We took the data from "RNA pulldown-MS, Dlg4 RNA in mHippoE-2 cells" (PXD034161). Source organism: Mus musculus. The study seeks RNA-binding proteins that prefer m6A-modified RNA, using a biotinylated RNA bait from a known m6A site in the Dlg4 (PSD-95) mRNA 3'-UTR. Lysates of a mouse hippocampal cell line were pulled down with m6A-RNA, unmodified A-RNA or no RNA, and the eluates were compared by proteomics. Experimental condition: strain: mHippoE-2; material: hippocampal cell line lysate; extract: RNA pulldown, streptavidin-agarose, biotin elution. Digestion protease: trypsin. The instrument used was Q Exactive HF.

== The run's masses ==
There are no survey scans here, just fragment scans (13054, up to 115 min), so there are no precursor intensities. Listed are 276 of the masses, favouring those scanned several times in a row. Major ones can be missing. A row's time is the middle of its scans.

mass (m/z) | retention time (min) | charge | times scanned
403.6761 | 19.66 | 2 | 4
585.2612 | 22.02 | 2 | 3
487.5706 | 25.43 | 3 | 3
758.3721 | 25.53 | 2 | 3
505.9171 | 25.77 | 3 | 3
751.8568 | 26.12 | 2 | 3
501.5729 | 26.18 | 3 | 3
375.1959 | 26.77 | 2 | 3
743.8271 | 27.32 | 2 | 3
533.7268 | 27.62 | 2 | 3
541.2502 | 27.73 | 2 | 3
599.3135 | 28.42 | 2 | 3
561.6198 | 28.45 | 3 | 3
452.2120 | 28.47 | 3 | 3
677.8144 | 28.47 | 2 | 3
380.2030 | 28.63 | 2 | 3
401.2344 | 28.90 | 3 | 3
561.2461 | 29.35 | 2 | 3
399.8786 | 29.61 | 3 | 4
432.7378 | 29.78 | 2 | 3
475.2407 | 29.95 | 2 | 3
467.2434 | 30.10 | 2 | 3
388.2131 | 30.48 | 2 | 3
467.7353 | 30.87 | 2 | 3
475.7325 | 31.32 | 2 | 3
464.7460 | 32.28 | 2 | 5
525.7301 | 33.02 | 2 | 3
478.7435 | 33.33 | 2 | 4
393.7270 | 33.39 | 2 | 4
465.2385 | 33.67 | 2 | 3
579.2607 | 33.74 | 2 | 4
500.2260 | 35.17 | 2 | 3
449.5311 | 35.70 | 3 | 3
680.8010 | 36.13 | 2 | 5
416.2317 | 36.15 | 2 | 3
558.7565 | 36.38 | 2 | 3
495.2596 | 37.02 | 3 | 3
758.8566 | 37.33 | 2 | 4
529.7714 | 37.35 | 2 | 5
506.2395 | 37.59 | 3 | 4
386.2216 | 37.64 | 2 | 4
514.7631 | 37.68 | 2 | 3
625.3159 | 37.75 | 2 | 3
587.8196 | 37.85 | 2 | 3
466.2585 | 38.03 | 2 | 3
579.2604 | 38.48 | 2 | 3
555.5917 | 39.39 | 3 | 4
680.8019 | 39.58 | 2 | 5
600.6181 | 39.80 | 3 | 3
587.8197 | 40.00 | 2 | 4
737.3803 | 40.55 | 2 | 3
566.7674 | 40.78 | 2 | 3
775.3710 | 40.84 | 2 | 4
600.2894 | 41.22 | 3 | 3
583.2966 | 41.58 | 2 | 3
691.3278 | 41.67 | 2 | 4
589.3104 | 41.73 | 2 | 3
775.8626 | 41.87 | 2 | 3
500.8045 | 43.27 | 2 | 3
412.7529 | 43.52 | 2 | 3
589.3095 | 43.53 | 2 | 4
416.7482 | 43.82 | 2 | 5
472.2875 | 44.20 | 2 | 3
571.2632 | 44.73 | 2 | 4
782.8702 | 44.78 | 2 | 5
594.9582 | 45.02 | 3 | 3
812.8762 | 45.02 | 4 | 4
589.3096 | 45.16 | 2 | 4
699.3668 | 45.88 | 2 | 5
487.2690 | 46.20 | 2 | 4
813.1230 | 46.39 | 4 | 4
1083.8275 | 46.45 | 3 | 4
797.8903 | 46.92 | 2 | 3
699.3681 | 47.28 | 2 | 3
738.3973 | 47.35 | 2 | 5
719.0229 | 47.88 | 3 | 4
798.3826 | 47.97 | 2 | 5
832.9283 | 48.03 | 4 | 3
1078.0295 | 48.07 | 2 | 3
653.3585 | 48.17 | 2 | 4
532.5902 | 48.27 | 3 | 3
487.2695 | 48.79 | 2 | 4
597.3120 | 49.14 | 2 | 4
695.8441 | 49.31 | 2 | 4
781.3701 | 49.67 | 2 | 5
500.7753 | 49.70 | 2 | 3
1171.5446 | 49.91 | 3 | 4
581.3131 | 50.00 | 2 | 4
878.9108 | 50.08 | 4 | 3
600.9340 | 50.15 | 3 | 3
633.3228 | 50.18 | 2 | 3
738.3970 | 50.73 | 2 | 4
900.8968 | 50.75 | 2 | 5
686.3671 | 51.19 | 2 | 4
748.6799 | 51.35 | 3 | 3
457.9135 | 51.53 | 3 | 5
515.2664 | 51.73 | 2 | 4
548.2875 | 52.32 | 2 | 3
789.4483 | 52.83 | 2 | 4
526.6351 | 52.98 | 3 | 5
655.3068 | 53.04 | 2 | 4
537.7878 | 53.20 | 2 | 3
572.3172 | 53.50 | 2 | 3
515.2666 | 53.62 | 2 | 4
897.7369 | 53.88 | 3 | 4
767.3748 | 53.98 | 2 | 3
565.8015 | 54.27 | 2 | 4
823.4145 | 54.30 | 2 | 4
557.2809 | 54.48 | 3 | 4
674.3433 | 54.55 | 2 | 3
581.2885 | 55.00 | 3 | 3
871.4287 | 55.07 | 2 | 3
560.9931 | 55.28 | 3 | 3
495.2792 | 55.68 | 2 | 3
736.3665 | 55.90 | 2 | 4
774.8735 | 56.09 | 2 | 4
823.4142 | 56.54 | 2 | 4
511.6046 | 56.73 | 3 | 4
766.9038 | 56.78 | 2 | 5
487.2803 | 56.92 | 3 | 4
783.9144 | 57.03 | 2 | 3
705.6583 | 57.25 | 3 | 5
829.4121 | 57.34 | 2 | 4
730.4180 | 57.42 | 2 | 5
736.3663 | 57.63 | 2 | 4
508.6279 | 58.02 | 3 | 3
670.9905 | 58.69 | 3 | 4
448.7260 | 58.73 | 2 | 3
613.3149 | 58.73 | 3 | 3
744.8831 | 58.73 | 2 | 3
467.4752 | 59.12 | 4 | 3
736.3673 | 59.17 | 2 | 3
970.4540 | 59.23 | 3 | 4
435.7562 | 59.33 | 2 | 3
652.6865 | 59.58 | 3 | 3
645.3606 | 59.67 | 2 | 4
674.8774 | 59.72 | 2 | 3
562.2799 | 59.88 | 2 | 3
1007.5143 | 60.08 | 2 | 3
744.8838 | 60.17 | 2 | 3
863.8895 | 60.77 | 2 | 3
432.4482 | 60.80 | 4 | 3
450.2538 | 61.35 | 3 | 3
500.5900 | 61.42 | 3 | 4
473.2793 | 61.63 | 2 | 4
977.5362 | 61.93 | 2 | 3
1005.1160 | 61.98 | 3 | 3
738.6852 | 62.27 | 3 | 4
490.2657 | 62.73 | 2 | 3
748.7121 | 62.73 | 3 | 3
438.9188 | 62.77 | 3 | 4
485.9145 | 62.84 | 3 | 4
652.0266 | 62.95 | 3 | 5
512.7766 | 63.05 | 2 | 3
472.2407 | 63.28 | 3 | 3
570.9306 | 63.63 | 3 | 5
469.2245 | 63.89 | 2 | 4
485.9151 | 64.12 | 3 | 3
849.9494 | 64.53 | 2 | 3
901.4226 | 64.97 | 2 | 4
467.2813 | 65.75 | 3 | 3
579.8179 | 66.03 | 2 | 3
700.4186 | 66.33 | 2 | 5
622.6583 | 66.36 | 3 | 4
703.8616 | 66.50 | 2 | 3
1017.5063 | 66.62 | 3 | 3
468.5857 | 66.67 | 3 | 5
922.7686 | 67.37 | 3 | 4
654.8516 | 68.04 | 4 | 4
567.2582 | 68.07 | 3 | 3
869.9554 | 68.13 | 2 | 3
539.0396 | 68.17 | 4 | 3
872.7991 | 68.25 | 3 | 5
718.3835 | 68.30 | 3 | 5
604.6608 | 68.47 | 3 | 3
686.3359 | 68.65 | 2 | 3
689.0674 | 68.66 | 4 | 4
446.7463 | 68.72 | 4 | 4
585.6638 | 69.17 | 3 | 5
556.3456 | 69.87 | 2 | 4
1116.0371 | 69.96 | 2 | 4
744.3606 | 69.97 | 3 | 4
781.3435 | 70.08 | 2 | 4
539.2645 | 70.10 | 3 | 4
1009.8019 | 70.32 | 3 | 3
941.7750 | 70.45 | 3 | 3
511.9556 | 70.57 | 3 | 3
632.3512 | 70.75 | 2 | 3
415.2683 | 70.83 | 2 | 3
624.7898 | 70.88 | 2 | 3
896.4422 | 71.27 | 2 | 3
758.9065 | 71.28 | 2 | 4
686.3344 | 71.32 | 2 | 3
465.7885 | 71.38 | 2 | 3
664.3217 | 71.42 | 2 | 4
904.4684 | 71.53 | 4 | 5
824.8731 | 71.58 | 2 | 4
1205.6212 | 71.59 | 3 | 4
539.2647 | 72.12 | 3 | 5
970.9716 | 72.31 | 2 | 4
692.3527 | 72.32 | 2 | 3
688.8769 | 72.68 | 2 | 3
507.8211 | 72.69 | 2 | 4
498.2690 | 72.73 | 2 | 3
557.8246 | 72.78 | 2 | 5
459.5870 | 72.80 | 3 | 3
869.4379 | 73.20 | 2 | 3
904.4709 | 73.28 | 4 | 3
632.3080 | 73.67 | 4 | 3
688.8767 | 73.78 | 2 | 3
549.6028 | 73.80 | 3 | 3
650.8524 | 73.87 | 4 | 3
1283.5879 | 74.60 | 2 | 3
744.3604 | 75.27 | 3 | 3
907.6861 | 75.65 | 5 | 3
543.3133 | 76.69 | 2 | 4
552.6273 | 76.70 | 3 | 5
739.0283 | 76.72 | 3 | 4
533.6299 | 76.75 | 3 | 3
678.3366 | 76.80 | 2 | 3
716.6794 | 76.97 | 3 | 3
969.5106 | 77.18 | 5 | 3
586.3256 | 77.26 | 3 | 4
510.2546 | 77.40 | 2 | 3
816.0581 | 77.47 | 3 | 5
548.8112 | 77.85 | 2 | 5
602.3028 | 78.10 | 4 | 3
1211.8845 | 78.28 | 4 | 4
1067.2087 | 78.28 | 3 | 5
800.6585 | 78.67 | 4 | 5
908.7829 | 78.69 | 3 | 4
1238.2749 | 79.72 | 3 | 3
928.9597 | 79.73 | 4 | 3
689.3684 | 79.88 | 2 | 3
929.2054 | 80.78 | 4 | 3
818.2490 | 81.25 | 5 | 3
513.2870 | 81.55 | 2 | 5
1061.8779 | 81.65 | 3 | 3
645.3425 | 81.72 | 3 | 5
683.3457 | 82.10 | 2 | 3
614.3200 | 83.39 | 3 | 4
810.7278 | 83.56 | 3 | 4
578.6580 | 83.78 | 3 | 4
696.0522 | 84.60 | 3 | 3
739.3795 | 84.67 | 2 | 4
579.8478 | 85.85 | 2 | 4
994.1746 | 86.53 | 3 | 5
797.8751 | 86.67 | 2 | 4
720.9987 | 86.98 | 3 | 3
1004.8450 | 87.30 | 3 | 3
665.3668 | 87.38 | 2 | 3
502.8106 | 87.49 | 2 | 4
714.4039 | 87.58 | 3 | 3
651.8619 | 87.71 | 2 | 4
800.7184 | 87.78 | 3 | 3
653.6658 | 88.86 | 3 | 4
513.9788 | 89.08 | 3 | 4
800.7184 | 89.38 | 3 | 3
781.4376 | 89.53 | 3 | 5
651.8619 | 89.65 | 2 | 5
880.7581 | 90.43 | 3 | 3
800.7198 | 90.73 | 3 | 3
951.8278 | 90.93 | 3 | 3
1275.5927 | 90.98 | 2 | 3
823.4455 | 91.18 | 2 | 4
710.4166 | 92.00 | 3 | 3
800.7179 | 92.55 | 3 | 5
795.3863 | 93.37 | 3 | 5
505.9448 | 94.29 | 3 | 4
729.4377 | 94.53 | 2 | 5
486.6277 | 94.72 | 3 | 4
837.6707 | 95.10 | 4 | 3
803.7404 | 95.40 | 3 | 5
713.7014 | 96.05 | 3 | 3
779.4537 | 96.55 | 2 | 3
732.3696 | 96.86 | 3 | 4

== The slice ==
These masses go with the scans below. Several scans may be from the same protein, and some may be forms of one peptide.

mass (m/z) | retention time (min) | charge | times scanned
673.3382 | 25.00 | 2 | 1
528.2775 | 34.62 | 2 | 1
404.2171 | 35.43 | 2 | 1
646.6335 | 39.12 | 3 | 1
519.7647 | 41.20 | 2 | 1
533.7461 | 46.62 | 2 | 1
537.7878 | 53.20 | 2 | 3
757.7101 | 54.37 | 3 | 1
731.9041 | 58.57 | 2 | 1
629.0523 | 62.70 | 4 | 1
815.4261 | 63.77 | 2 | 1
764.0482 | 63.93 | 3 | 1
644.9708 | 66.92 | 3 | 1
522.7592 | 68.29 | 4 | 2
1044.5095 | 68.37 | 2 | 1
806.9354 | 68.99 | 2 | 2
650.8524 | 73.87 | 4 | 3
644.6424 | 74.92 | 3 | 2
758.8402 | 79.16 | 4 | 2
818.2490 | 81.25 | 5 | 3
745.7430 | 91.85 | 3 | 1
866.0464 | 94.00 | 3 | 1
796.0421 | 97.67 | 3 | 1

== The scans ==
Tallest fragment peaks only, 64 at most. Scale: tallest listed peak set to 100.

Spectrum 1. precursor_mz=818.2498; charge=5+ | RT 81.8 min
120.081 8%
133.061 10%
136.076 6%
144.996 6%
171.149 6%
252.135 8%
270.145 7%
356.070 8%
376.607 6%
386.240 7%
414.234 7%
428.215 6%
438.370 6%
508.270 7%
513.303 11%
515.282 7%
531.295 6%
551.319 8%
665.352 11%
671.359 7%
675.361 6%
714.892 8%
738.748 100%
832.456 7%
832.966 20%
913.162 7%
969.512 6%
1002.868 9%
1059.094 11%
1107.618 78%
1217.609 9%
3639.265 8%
Proposed peptide: none found

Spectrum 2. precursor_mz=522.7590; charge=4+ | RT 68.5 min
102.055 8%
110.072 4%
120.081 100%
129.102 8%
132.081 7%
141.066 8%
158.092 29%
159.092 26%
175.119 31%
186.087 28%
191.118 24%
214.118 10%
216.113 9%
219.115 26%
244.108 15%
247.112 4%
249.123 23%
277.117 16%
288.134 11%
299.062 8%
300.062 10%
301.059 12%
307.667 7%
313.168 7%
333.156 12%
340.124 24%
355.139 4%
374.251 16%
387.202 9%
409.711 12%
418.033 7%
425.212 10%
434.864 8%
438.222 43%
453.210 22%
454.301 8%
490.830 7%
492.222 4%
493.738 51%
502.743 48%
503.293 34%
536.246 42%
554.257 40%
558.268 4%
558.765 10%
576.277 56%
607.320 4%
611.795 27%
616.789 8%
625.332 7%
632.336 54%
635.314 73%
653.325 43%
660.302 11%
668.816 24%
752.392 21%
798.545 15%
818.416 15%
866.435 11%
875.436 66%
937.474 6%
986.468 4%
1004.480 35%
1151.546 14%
Proposed peptide: SDHLTVVNAFEGWEEAKR [confident]
From: ATP-dependent DNA/RNA helicase DHX36 (Dhx36, Q8VHK9)
What each peak is: 120.081 (immonium F) | 635.314 (b6-H2O) | 875.436 (y7) | 576.277 (y9++) | 632.336 (y5) | 493.738 (y8-H2O++) | 502.743 (y8++) | 438.222 (y7++) | 653.325 (b6) | 536.246 (b5-H2O) | 554.257 (b5) | 1004.480 (y8) | 503.293 (y4) | 175.119 (y1) | 158.092 (y1-NH3) | 186.087 (internal NA) | 611.795 (y10++) | 159.092 (immonium W) | 668.816 (y11++) | 340.124 (b3) | 249.123 (internal FE-CO) | 453.210 (b4) | 752.392 (b7) | 374.251 (y3) | 277.117 (internal FE) | 244.108 (internal GW) | 818.416 (y6) | 1151.546 (y9) | 333.156 (internal NAF) | 409.711 (y6++) | 660.302 (y11-NH3++) | 866.435 (b8) | 425.212 (b8-NH3++) | 214.118 (internal VN) | 216.113 (internal GW-CO) | 102.055 (immonium E) | 307.667 (y5-H2O++) | 625.332 (a6) | 937.474 (b9) | 110.072 (immonium H) | 986.468 (y8-H2O)

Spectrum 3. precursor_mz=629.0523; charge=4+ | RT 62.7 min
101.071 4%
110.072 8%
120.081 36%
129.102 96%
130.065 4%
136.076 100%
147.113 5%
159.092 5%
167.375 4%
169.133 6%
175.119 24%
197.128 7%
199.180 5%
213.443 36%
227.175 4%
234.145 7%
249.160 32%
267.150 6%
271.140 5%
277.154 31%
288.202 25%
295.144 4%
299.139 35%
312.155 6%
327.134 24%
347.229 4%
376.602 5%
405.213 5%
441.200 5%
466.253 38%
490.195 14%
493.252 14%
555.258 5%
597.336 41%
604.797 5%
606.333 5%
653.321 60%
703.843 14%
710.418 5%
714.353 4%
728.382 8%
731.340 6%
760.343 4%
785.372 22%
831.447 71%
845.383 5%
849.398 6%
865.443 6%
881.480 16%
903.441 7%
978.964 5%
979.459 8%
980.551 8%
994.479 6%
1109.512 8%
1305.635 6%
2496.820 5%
Proposed peptide: YYYIQNVYTPVDEHVYPGHR [confident]
From: Retrotransposon-derived protein PEG10 (Peg10, Q7TN75)
What each peak is: 136.076 (immonium Y) | 653.321 (y11++) | 466.253 (y4) | 299.139 (a2) | 175.119 (y1) | 327.134 (b2) | 785.372 (y13++) | 703.843 (y12++) | 490.195 (b3) | 110.072 (immonium H) | 728.382 (y6) | 1109.512 (y9) | 197.128 (internal PV) | 312.155 (internal PVD) | 731.340 (b5) | 169.133 (internal PV-CO) | 994.479 (y8) | 865.443 (y7) | 441.200 (internal PVDE) | 845.383 (b6) | 555.258 (y9++) | 405.213 (internal YIQ) | 604.797 (y10++) | 101.071 (immonium Q)
Likely interfering peptide: IYVGNLPPDIR [z=2] - 277.154 (b2) | 288.202 (y2) | 597.336 (y5) | 710.418 (y6) | 881.480 (y8) | 980.551 (y9)

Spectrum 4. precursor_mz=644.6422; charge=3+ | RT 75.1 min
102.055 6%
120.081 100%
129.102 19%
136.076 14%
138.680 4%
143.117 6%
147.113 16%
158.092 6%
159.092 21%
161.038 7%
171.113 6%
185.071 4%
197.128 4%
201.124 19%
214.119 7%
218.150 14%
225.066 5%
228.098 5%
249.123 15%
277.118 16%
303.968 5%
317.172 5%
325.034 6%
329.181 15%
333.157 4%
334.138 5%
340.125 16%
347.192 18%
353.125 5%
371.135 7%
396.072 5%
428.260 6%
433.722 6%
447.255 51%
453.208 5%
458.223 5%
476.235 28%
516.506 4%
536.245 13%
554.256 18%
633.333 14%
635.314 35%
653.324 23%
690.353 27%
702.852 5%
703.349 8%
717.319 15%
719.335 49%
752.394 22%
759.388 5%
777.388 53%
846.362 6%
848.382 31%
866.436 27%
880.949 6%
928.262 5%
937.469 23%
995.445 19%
Compared with scan 2, this peptide measures about 156.10 Da lighter. The peaks in common include that scan's b3, b4, b5, b6, b7, b8 and b9. Shifted by that mass: scan 2's y3 to 218.150 (y2 here), y4 to 347.192 (y3 here), y5 to 476.235 (y4 here), y7 to 719.335 (y6 here), y8 to 848.382 (y7 here).
Proposed peptide: SDHLTVVNAFEGWEEAK [confident]
From: ATP-dependent DNA/RNA helicase DHX36 (Dhx36, Q8VHK9)
What each peak is: 120.081 (immonium F) | 719.335 (y6) | 635.314 (b6-H2O) | 848.382 (y7) | 476.235 (y4) | 866.436 (b8) | 937.469 (b9) | 653.324 (b6) | 752.394 (b7) | 159.092 (immonium W) | 995.445 (y8) | 129.102 (y1-H2O) | 201.124 (y2-NH3) | 554.256 (b5) | 347.192 (y3) | 277.118 (internal FE) | 147.113 (y1) | 340.125 (b3) | 329.181 (y3-H2O) | 249.123 (internal FE-CO) | 218.150 (y2) | 536.245 (b5-H2O) | 214.119 (internal VN) | 102.055 (immonium E) | 433.722 (b8++) | 334.138 (internal FEG) | 453.208 (b4) | 458.223 (y4-H2O) | 333.157 (internal NAF)

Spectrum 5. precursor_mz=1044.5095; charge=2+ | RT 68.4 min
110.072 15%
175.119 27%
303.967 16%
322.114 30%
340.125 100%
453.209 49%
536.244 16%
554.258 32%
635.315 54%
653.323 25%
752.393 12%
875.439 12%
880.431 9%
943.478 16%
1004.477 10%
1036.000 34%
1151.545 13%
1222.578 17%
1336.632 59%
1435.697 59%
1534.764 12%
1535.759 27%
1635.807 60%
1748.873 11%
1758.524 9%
The same neutral mass as scan 2, at another charge and at about the same time. The peaks in common include scan 2's b4, b5, b6, b7, y1, y7, y8 and y9.
Proposed peptide: SDHLTVVNAFEGWEEAKR [confident]
From: ATP-dependent DNA/RNA helicase DHX36 (Dhx36, Q8VHK9)
What each peak is: 340.125 (b3) | 1635.807 (y14) | 1435.697 (y12) | 1336.632 (y11) | 635.315 (b6-H2O) | 453.209 (b4) | 1036.000 (p-NH3++) | 554.258 (b5) | 322.114 (b3-H2O) | 175.119 (y1) | 653.323 (b6) | 1222.578 (y10) | 943.478 (y16++) | 536.244 (b5-H2O) | 110.072 (immonium H) | 1151.545 (y9) | 1534.764 (y13) | 875.439 (y7) | 752.393 (b7) | 1004.477 (y8)

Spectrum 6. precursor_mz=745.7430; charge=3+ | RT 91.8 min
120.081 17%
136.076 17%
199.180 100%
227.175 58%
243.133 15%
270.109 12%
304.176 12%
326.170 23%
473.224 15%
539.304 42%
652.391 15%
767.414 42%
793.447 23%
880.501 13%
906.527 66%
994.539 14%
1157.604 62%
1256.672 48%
Proposed peptide: LLAGEGPDLLVYNLDLGGHLR [fairly confident]
From: tRNA (34-2'-O)-methyltransferase regulator WDR6 (Wdr6, Q99ME2)
What each peak is: 199.180 (a2) | 1157.604 (y10) | 227.175 (b2) | 1256.672 (y11) | 767.414 (y7) | 539.304 (y5) | 326.170 (internal PDL) | 136.076 (immonium Y) | 652.391 (y6) | 994.539 (y9) | 880.501 (y8) | 270.109 (internal GPD)

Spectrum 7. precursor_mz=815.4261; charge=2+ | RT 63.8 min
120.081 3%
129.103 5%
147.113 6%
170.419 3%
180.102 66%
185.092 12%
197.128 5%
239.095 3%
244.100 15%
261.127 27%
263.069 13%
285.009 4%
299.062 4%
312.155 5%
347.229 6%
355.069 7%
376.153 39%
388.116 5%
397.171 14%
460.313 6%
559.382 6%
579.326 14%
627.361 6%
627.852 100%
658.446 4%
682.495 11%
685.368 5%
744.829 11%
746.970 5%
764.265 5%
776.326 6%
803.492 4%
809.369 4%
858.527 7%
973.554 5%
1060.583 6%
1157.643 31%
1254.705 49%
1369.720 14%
Proposed peptide: LM[+15.9949]DPPSN[+0.9840]EAVVLSIK [confident]
From: ATP-dependent DNA/RNA helicase DHX36 (Dhx36, Q8VHK9)
What each peak is: 627.852 (y12++) | 1254.705 (y12) | 376.153 (b3) | 1157.643 (y11) | 261.127 (b2) | 397.171 (internal DPPS) | 1369.720 (y13) | 579.326 (y11++) | 263.069 (internal M[+15.9949]D) | 185.092 (internal PS) | 858.527 (y8) | 1060.583 (y10) | 460.313 (y4) | 347.229 (y3) | 559.382 (y5) | 147.113 (y1) | 197.128 (b2-CH4SO) | 129.103 (y1-H2O) | 312.155 (b3-CH4SO) | 973.554 (y9) | 685.368 (y13++) | 658.446 (y6)

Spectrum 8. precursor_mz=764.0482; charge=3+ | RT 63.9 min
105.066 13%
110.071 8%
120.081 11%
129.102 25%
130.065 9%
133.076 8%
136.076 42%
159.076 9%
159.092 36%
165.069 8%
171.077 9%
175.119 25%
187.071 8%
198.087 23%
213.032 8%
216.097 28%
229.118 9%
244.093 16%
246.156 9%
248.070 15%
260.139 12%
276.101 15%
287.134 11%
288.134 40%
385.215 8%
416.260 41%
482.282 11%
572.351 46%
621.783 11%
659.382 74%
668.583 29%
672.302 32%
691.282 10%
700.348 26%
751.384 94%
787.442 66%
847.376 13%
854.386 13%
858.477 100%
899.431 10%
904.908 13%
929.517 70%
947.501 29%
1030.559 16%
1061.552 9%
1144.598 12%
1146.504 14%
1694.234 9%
Proposed peptide: TWM[+15.9949]QGAGVLDANTAAQSGVGLAR [confident]
From: Transcription factor COE1 (Ebf1, Q07802)
What each peak is: 858.477 (y9) | 659.382 (y7) | 929.517 (y10) | 787.442 (y8) | 572.351 (y6) | 416.260 (y4) | 288.134 (b2) | 159.092 (immonium W) | 216.097 (internal NT) | 175.119 (y1) | 198.087 (internal NT-H2O) | 1030.559 (y11) | 276.101 (internal M[+15.9949]Q) | 847.376 (b8) | 1144.598 (y12) | 260.139 (a2) | 287.134 (internal ANT) | 691.282 (b6) | 159.076 (internal DA-CO) | 229.118 (internal LD) | 246.156 (y2) | 385.215 (y8-H2O++) | 187.071 (internal DA)

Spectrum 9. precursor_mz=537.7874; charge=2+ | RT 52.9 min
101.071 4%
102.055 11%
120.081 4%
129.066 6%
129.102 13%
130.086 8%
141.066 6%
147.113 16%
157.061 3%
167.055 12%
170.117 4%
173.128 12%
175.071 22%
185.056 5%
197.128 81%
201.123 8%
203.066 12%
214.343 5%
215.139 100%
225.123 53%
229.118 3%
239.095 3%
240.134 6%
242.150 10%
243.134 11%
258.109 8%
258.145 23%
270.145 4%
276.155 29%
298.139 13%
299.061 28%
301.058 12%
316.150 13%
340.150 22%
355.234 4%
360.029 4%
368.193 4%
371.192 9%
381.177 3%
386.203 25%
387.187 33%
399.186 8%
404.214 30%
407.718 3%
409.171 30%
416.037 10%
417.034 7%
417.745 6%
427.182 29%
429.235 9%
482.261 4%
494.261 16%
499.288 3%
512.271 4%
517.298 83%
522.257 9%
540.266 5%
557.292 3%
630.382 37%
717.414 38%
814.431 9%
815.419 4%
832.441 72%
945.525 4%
Proposed peptide: ELDSLLQEK [confident]
From: ATP-dependent DNA/RNA helicase DHX36 (Dhx36, Q8VHK9)
What each peak is: 215.139 (a2) | 517.298 (y4) | 832.441 (y7) | 225.123 (b2-H2O) | 717.414 (y6) | 630.382 (y5) | 387.187 (y3-NH3) | 404.214 (y3) | 276.155 (y2) | 427.182 (b4-H2O) | 386.203 (y3-H2O) | 258.145 (y2-H2O) | 175.071 (internal DS-CO) | 340.150 (b3-H2O) | 147.113 (y1) | 129.102 (y1-H2O) | 298.139 (internal LDS-H2O) | 316.150 (internal LDS) | 203.066 (internal DS) | 173.128 (internal SL-CO) | 243.134 (b2) | 102.055 (a1) | 242.150 (internal LQ) | 814.431 (y7-H2O) | 429.235 (internal LDSL) | 371.192 (internal LQE) | 201.123 (internal SL) | 258.109 (internal QE) | 130.086 (y1-NH3) | 540.266 (b5-H2O) | 185.056 (internal DS-H2O) | 101.071 (immonium Q) | 355.234 (internal LLQ) | 815.419 (y7-NH3) | 945.525 (y8) | 229.118 (internal LD) | 499.288 (y4-H2O) | 407.718 (y7-H2O++)

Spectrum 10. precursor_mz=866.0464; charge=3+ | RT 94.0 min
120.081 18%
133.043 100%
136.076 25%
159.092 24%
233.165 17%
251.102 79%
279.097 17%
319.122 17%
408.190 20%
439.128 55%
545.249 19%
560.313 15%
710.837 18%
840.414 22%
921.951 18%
Proposed peptide: DYC[+57.0215]WEYFLSSNTLQMLHNM[+15.9949]K [fairly confident]
From: ATP-dependent DNA/RNA helicase DHX36 (Dhx36, Q8VHK9)
What each peak is: 133.043 (immonium C(cam)) | 251.102 (a2) | 439.128 (b3) | 136.076 (immonium Y) | 159.092 (immonium W) | 840.414 (y14++) | 408.190 (y3) | 545.249 (y4) | 120.081 (immonium F) | 921.951 (y15++) | 279.097 (b2)

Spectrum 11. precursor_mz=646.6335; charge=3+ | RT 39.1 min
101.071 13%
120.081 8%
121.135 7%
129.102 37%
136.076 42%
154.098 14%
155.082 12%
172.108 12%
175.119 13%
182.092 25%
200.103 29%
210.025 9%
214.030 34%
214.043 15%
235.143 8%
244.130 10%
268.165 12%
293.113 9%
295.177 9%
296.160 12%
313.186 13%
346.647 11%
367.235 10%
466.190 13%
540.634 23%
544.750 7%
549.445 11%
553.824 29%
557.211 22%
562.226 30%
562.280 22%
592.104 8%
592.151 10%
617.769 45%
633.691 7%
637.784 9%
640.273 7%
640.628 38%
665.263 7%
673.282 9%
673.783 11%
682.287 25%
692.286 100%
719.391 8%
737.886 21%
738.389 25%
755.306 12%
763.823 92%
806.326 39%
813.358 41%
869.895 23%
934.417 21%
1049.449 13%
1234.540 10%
Proposed peptide: QAIVYEGQDKNPEMC[+57.0215]R [confident]
From: Transcription factor COE1 (Ebf1, Q07802) (or a close relative)
What each peak is: 692.286 (y5) | 763.823 (y12++) | 617.769 (y10++) | 136.076 (immonium Y) | 813.358 (y13++) | 806.326 (y6) | 640.628 (p-H2O+++) | 200.103 (b2) | 182.092 (b2-H2O) | 682.287 (y11++) | 869.895 (y14++) | 934.417 (y7) | 466.190 (y3) | 313.186 (b3) | 101.071 (a1) | 175.119 (y1) | 1049.449 (y8) | 296.160 (b3-NH3) | 172.108 (a2) | 755.306 (y12-NH3++) | 346.647 (y5++) | 673.783 (y11-NH3++) | 1234.540 (y10) | 244.130 (internal DK) | 673.282 (y11-H2O++) | 293.113 (internal YE) | 295.177 (b3-H2O)

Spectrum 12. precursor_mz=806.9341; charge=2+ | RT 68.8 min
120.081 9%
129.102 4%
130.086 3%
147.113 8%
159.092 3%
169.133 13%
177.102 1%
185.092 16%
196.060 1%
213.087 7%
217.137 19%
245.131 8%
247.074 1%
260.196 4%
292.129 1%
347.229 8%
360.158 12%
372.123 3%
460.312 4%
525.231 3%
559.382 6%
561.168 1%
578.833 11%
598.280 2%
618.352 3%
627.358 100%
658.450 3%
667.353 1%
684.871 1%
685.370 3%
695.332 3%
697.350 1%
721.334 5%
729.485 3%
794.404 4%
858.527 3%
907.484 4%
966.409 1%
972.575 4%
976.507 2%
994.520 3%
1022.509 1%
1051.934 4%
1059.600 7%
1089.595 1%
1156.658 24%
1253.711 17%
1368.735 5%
Against scan 7, this peptide measures about 16.98 Da lighter. Shared peaks include that scan's y1, y3, y4, y5, y6 and y8.
Proposed peptide: LMDPPSNEAVVLSIK [confident]
From: ATP-dependent DNA/RNA helicase DHX36 (Dhx36, Q8VHK9)
What each peak is: 627.358 (y12++) | 1156.658 (y11) | 217.137 (a2) | 1253.711 (y12) | 185.092 (internal PS) | 360.158 (b3) | 578.833 (y11++) | 245.131 (b2) | 147.113 (y1) | 347.229 (y3) | 1059.600 (y10) | 213.087 (internal DP) | 559.382 (y5) | 1368.735 (y13) | 972.575 (y9) | 129.102 (y1-H2O) | 260.196 (y2) | 460.312 (y4) | 729.485 (y7) | 618.352 (y12-H2O++) | 658.450 (y6) | 858.527 (y8) | 130.086 (y1-NH3) | 525.231 (internal PPSNE) | 598.280 (internal PSNEAV) | 247.074 (internal MD) | 684.871 (y13++)

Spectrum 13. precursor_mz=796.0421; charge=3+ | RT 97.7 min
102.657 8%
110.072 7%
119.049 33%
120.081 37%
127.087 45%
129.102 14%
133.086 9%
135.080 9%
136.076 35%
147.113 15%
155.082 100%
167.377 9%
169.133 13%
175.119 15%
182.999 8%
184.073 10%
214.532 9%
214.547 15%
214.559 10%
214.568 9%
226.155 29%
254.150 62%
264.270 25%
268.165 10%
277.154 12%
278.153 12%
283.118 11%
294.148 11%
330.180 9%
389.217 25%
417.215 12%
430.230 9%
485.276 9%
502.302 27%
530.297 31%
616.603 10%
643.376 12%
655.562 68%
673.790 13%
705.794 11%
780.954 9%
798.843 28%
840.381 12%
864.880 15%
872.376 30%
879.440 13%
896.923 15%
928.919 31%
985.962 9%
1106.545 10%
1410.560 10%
Proposed peptide: not identified

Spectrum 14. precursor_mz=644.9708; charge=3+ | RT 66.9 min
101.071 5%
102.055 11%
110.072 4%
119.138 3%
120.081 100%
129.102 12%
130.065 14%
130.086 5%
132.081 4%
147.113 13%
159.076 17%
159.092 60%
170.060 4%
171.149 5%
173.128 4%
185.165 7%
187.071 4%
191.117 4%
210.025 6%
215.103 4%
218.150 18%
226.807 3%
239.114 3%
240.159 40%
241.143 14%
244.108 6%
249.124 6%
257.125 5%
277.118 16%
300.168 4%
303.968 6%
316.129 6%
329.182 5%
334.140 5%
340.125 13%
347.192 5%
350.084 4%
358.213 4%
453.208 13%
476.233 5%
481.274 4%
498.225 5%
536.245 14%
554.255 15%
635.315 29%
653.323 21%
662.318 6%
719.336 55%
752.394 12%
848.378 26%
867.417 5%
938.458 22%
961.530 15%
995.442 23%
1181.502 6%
Compared with scan 4, the neutral mass is about 0.99 Da heavier. The peaks in common include scan 4's b7, y1, y2, y3, y4, y6, y7 and y8. Shifted by that mass: that scan's b8 to 867.417, b9 to 938.458.
Proposed peptide: SDHLTVVN[+0.9840]AFEGWEEAK [confident]
From: ATP-dependent DNA/RNA helicase DHX36 (Dhx36, Q8VHK9)
What each peak is: 120.081 (immonium F) | 159.092 (immonium W) | 719.336 (y6) | 635.315 (b6-H2O) | 848.378 (y7) | 995.442 (y8) | 938.458 (b9) | 653.323 (b6) | 218.150 (y2) | 159.076 (internal N[+0.9840]A-CO) | 277.118 (internal FE) | 554.255 (b5) | 536.245 (b5-H2O) | 453.208 (b4) | 340.125 (b3) | 147.113 (y1) | 752.394 (b7) | 129.102 (y1-H2O) | 102.055 (immonium E) | 1181.502 (y10) | 249.124 (internal FE-CO) | 244.108 (internal GW) | 316.129 (internal WE) | 662.318 (y5) | 498.225 (y8++) | 867.417 (b8) | 329.182 (y3-H2O) | 476.233 (y4) | 334.140 (internal N[+0.9840]AF) | 347.192 (y3) | 130.086 (y1-NH3) | 110.072 (immonium H) | 215.103 (internal VN[+0.9840]) | 187.071 (internal N[+0.9840]A)

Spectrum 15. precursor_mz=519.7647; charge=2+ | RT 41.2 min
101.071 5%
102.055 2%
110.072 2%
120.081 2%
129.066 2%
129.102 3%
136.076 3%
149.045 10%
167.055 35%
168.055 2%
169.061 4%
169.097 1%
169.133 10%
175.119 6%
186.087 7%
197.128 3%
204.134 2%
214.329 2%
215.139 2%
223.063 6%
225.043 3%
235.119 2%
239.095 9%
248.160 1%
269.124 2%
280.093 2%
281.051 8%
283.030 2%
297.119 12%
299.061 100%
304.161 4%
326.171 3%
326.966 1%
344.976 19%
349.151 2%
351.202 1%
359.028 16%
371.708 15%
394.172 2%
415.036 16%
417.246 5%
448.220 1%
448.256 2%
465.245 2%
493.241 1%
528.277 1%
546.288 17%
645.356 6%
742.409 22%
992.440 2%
Proposed peptide: [-17.0265]-QGQPVEIER [confident]
From: Transcription factor COE1 (Ebf1, Q07802) (or a close relative)
What each peak is: 742.409 (y6) | 546.288 (y4) | 371.708 (y6++) | 297.119 (b3) | 645.356 (y5) | 175.119 (y1) | 417.246 (y3) | 101.071 (immonium Q) | 169.061 (b2) | 304.161 (y2) | 326.171 (internal PVE) | 269.124 (a3) | 280.093 (b3-NH3) | 102.055 (immonium E) | 394.172 (b4) | 465.245 (a5) | 493.241 (b5) | 528.277 (y4-H2O)

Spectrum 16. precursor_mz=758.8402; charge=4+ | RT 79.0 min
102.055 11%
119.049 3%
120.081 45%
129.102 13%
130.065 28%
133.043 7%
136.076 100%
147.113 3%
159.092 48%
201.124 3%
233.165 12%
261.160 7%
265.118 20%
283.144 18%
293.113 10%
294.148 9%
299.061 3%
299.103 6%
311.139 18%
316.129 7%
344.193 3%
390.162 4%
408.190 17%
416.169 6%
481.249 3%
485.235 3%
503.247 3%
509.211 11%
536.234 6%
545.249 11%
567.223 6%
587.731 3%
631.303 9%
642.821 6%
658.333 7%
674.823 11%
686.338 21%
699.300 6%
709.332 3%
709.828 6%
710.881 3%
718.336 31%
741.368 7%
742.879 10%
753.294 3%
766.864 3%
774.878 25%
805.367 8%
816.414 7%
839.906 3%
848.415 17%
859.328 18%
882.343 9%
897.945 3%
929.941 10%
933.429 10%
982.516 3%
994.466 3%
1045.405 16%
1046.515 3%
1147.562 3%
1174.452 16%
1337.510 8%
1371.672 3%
Proposed peptide: YEKDYC[+57.0215]WEYFLSSNTLQM[+15.9949]LHNM[+15.9949]K [confident]
From: ATP-dependent DNA/RNA helicase DHX36 (Dhx36, Q8VHK9)
What each peak is: 136.076 (immonium Y) | 159.092 (immonium W) | 120.081 (immonium F) | 718.336 (y12++) | 774.878 (y13++) | 686.338 (y12-CH4SO++) | 265.118 (a2) | 311.139 (internal YF) | 283.144 (internal YF-CO) | 859.328 (b6) | 408.190 (y3) | 848.415 (y14++) | 1045.405 (b7) | 1174.452 (b8) | 129.102 (y1-H2O) | 233.165 (internal FL-CO) | 545.249 (y4) | 674.823 (y11++) | 102.055 (immonium E) | 933.429 (y7) | 293.113 (b2) | 929.941 (y15++) | 742.879 (y13-CH4SO++) | 294.148 (y2) | 631.303 (y10++) | 1337.510 (b9) | 805.367 (y6) | 816.414 (y14-CH4SO++) | 658.333 (y5) | 133.043 (immonium C(cam)) | 316.129 (internal WE) | 261.160 (internal FL) | 741.368 (y6-CH4SO) | 536.234 (b4) | 567.223 (internal KDYC[+57.0215]) | 642.821 (y11-CH4SO++) | 699.300 (b5) | 709.828 (y12-NH3++) | 390.162 (internal SSNT) | 147.113 (y1) | 1046.515 (y8) | 897.945 (y15-CH4SO++) | 1147.562 (y9) | 344.193 (y3-CH4SO) | 201.124 (internal LS) | 709.332 (y12-H2O++) | 587.731 (b8++) | 839.906 (y14-NH3++) | 982.516 (y8-CH4SO) | 1371.672 (y12-CH4SO) | 481.249 (y4-CH4SO) | 994.466 (y16++)

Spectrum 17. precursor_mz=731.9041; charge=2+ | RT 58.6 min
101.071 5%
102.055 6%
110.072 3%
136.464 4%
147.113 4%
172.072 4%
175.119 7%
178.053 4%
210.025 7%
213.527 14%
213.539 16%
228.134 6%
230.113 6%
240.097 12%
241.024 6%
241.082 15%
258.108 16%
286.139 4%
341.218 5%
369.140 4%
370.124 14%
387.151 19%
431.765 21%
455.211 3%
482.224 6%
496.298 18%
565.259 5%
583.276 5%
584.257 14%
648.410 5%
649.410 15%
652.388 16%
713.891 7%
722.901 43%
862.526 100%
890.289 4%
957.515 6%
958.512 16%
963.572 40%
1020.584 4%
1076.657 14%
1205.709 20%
Proposed peptide: QEELTPLGVHLAR [confident]
From: ATP-dependent DNA/RNA helicase DHX36 (Dhx36, Q8VHK9)
What each peak is: 862.526 (y8) | 722.901 (p-H2O++) | 963.572 (y9) | 431.765 (y8++) | 1205.709 (y11) | 387.151 (b3) | 496.298 (y4) | 258.108 (b2) | 652.388 (y6) | 241.082 (b2-NH3) | 370.124 (b3-NH3) | 584.257 (b5-NH3) | 1076.657 (y10) | 240.097 (b2-H2O) | 175.119 (y1) | 230.113 (a2) | 482.224 (b4-H2O) | 102.055 (immonium E) | 101.071 (a1) | 583.276 (b5-H2O) | 369.140 (b3-H2O) | 110.072 (immonium H)

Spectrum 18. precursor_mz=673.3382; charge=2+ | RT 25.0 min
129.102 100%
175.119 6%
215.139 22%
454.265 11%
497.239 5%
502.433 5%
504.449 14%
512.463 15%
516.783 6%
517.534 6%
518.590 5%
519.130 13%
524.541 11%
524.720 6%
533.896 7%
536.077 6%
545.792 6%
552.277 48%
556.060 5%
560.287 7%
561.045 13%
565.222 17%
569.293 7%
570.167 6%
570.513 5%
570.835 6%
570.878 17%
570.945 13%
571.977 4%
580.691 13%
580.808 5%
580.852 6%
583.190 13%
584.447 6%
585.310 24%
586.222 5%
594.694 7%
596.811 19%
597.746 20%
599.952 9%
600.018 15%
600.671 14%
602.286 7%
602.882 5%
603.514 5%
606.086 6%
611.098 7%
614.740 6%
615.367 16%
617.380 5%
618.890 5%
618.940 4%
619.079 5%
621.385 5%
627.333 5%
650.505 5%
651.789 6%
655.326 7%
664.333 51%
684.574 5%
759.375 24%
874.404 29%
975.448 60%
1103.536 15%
Proposed peptide: ELKTDSSPNQAR [fairly confident]
From: Polypyrimidine tract-binding protein 1 (Ptbp1, P17225)
What each peak is: 975.448 (y9) | 664.333 (p-H2O++) | 552.277 (y10++) | 874.404 (y8) | 759.375 (y7) | 585.310 (y5) | 215.139 (a2) | 1103.536 (y10) | 454.265 (b4-H2O) | 569.293 (b5-H2O) | 175.119 (y1)

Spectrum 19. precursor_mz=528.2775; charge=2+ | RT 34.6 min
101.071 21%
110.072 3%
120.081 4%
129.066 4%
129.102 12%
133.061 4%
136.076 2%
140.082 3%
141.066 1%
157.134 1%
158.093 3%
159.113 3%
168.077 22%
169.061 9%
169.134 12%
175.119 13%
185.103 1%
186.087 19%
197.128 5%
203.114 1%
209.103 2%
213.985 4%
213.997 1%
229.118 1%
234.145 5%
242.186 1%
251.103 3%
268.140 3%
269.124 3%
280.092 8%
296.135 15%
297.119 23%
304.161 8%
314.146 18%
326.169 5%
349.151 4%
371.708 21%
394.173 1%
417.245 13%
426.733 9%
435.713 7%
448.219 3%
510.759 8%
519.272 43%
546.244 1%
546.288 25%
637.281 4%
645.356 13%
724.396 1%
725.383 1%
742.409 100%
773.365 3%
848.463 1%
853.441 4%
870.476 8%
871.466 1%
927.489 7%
Compared with scan 15, the neutral mass is about 17.03 Da heavier. Recurring here: scan 15's y1, y2, y3, y4, y5, y6 and y6++. Shifted by that mass: that scan's b2 to 186.087, b3 to 314.146.
Proposed peptide: QGQPVEIER [confident]
From: Transcription factor COE1 (Ebf1, Q07802) (or a close relative)
What each peak is: 742.409 (y6) | 519.272 (p-H2O++) | 546.288 (y4) | 297.119 (b3-NH3) | 168.077 (b2-H2O) | 101.071 (a1) | 371.708 (y6++) | 186.087 (b2) | 314.146 (b3) | 296.135 (b3-H2O) | 417.245 (y3) | 175.119 (y1) | 645.356 (y5) | 169.134 (internal PV-CO) | 426.733 (y7-H2O++) | 169.061 (b2-NH3) | 304.161 (y2) | 870.476 (y7) | 927.489 (y8) | 197.128 (internal PV) | 326.169 (internal PVE) | 853.441 (y7-NH3) | 158.093 (a2) | 394.173 (b4-NH3) | 725.383 (y6-NH3) | 724.396 (y6-H2O) | 229.118 (internal VE)

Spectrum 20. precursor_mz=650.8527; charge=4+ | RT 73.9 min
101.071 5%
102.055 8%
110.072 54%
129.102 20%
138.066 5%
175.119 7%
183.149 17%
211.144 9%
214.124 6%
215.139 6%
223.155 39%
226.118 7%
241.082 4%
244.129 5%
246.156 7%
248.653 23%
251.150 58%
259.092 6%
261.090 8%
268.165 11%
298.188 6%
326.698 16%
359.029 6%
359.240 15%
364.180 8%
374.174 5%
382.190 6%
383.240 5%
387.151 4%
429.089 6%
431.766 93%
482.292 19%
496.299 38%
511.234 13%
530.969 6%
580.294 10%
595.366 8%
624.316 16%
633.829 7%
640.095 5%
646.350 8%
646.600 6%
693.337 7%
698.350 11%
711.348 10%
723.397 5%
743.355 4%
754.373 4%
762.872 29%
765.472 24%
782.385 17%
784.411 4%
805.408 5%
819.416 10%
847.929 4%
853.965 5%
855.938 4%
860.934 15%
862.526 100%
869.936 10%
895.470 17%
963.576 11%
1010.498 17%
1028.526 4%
Compared with scan 17, the neutral mass is about 1137.59 Da heavier. The peaks in common include scan 17's y1, y4, y8, y8++ and y9.
Proposed peptide: HLMELSALDKQEELTPLGVHLAR [confident]
From: ATP-dependent DNA/RNA helicase DHX36 (Dhx36, Q8VHK9)
What each peak is: 862.526 (y8) | 431.766 (y8++) | 251.150 (b2) | 110.072 (immonium H) | 223.155 (a2) | 496.299 (y4) | 762.872 (b13++) | 765.472 (y7) | 248.653 (y4++) | 482.292 (y9++) | 895.470 (b8) | 1010.498 (b9) | 183.149 (internal PL-CO) | 782.385 (b7) | 326.698 (y6++) | 624.316 (b5) | 359.240 (y3) | 860.934 (b15-H2O++) | 511.234 (b4) | 698.350 (b12++) | 268.165 (internal PLG) | 963.576 (y9) | 819.416 (b14++) | 711.348 (b6) | 869.936 (b15++) | 580.294 (b15+++) | 211.144 (internal PL) | 646.350 (p-H2O++++) | 261.090 (internal ME) | 364.180 (b3-H2O) | 595.366 (y5) | 102.055 (immonium E) | 175.119 (y1) | 246.156 (y2) | 693.337 (b6-H2O) | 633.829 (b11++) | 382.190 (b3) | 215.139 (internal LT) | 298.188 (y5++) | 646.600 (p-NH3++++) | 530.969 (y14+++) | 259.092 (internal EE) | 383.240 (y7++) | 101.071 (immonium Q) | 244.129 (internal DK) | 723.397 (y13-NH3++) | 374.174 (internal LME) | 387.151 (internal QEE) | 241.082 (internal EE-H2O)

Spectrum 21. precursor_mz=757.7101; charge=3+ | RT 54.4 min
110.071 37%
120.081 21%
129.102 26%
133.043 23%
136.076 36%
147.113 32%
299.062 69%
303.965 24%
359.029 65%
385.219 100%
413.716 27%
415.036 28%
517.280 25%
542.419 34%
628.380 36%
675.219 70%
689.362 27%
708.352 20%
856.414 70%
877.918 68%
Proposed peptide: RLDPSEGTPSYLEHATPC[+57.0215]IK [fairly confident]
From: Transcription factor COE1 (Ebf1, Q07802)
What each peak is: 385.219 (b3) | 856.414 (b8) | 877.918 (b16++) | 110.071 (immonium H) | 136.076 (immonium Y) | 147.113 (y1) | 689.362 (y6) | 413.716 (y7++) | 129.102 (y1-H2O) | 517.280 (y4) | 133.043 (immonium C(cam)) | 708.352 (y12++)

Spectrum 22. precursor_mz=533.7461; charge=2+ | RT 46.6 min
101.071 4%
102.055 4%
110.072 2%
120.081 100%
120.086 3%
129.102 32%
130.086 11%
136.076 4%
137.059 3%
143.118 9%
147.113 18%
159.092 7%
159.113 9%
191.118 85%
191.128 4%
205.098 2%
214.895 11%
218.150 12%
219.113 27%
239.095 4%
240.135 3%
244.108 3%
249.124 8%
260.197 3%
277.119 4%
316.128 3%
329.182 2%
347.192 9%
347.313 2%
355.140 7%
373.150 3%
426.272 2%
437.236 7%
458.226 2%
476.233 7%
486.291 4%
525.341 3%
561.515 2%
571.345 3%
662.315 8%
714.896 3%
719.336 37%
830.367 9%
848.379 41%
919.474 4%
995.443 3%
Compared with scan 4, this peptide measures about 865.43 Da lighter. Shared peaks include scan 4's y1, y2, y3, y4, y6, y7 and y8.
Proposed peptide: AFEGWEEAK [confident]
From: ATP-dependent DNA/RNA helicase DHX36 (Dhx36, Q8VHK9)
What each peak is: 120.081 (immonium F) | 191.118 (a2) | 848.379 (y7) | 719.336 (y6) | 129.102 (y1-H2O) | 219.113 (b2) | 147.113 (y1) | 218.150 (y2) | 130.086 (y1-NH3) | 830.367 (y7-H2O) | 347.192 (y3) | 249.124 (internal FE-CO) | 662.315 (y5) | 476.233 (y4) | 159.092 (immonium W) | 355.140 (internal EGW-H2O) | 277.119 (internal FE) | 102.055 (immonium E) | 995.443 (y8) | 316.128 (internal WE) | 244.108 (internal GW) | 373.150 (internal EGW) | 458.226 (y4-H2O) | 329.182 (y3-H2O)

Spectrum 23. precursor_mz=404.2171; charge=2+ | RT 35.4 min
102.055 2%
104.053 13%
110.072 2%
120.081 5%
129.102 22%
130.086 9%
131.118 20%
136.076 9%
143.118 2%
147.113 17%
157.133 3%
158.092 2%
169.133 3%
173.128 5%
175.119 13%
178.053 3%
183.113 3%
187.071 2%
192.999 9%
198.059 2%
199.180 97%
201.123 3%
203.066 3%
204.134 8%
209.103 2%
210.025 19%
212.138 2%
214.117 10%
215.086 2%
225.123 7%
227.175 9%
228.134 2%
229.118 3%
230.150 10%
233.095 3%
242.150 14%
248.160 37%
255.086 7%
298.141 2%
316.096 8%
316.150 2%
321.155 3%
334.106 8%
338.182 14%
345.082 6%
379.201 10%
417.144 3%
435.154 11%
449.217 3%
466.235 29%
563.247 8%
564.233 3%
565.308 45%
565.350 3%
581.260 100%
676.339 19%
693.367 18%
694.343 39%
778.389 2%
Proposed peptide: LIDSMTK [confident]
From: Transcription factor COE1 (Ebf1, Q07802) (or a close relative)
What each peak is: 581.260 (y5) | 199.180 (a2) | 694.343 (y6) | 248.160 (y2) | 466.235 (y4) | 129.102 (y1-H2O) | 676.339 (y6-H2O) | 147.113 (y1) | 104.053 (immonium M) | 435.154 (internal DSMT) | 230.150 (y2-H2O) | 379.201 (y3) | 130.086 (y1-NH3) | 227.175 (b2) | 563.247 (y5-H2O) | 334.106 (internal DSM) | 316.096 (internal DSM-H2O) | 201.123 (internal ID-CO) | 229.118 (internal ID) | 233.095 (internal MT) | 203.066 (internal DS) | 564.233 (y5-NH3) | 316.150 (internal IDS) | 215.086 (internal MT-H2O) | 298.141 (internal IDS-H2O)

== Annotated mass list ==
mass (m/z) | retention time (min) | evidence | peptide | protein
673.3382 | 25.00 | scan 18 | ELKTDSSPNQAR | Ptbp1
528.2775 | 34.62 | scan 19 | QGQPVEIER | Ebf1 (or a close relative)
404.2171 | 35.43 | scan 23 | LIDSMTK | Ebf1 (or a close relative)
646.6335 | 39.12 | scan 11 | QAIVYEGQDKNPEMC[+57.0215]R | Ebf1 (or a close relative)
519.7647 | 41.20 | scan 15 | [-17.0265]-QGQPVEIER | Ebf1 (or a close relative)
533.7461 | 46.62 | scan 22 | AFEGWEEAK | Dhx36
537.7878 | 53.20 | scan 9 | ELDSLLQEK | Dhx36
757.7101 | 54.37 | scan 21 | RLDPSEGTPSYLEHATPC[+57.0215]IK | Ebf1
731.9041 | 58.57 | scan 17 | QEELTPLGVHLAR | Dhx36
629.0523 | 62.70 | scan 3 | YYYIQNVYTPVDEHVYPGHR | Peg10
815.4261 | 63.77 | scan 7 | LM[+15.9949]DPPSN[+0.9840]EAVVLSIK | Dhx36
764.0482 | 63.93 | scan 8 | TWM[+15.9949]QGAGVLDANTAAQSGVGLAR | Ebf1
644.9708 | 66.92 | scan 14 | SDHLTVVN[+0.9840]AFEGWEEAK | Dhx36
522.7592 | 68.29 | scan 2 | SDHLTVVNAFEGWEEAKR | Dhx36
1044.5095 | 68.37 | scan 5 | SDHLTVVNAFEGWEEAKR | Dhx36
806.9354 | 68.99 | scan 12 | LMDPPSNEAVVLSIK | Dhx36
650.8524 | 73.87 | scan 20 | HLMELSALDKQEELTPLGVHLAR | Dhx36
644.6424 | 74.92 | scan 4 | SDHLTVVNAFEGWEEAK | Dhx36
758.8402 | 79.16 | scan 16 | YEKDYC[+57.0215]WEYFLSSNTLQM[+15.9949]LHNM[+15.9949]K | Dhx36
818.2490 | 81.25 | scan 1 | unknown | -
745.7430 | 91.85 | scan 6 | LLAGEGPDLLVYNLDLGGHLR | Wdr6
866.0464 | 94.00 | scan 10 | DYC[+57.0215]WEYFLSSNTLQMLHNM[+15.9949]K | Dhx36
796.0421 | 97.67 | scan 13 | unknown | -

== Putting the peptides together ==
- Scans 2, 4, 5, 7, 9, 10, 12, 14, 16, 17, 20 and 22: 9 peptides of ATP-dependent DNA/RNA helicase DHX36 (Dhx36, Q8VHK9). These scans cover residues 651-688, 747-764, 769-791 and 945-953 of its 1001 residues.
- Scans 8, 11, 15, 19, 21 and 23: 5 peptides of Transcription factor COE1 (Ebf1, Q07802). These scans cover residues 29-51, 78-86, 130-152 and 246-265 of its 591 residues. 3 of the peptides could also come from a close relative.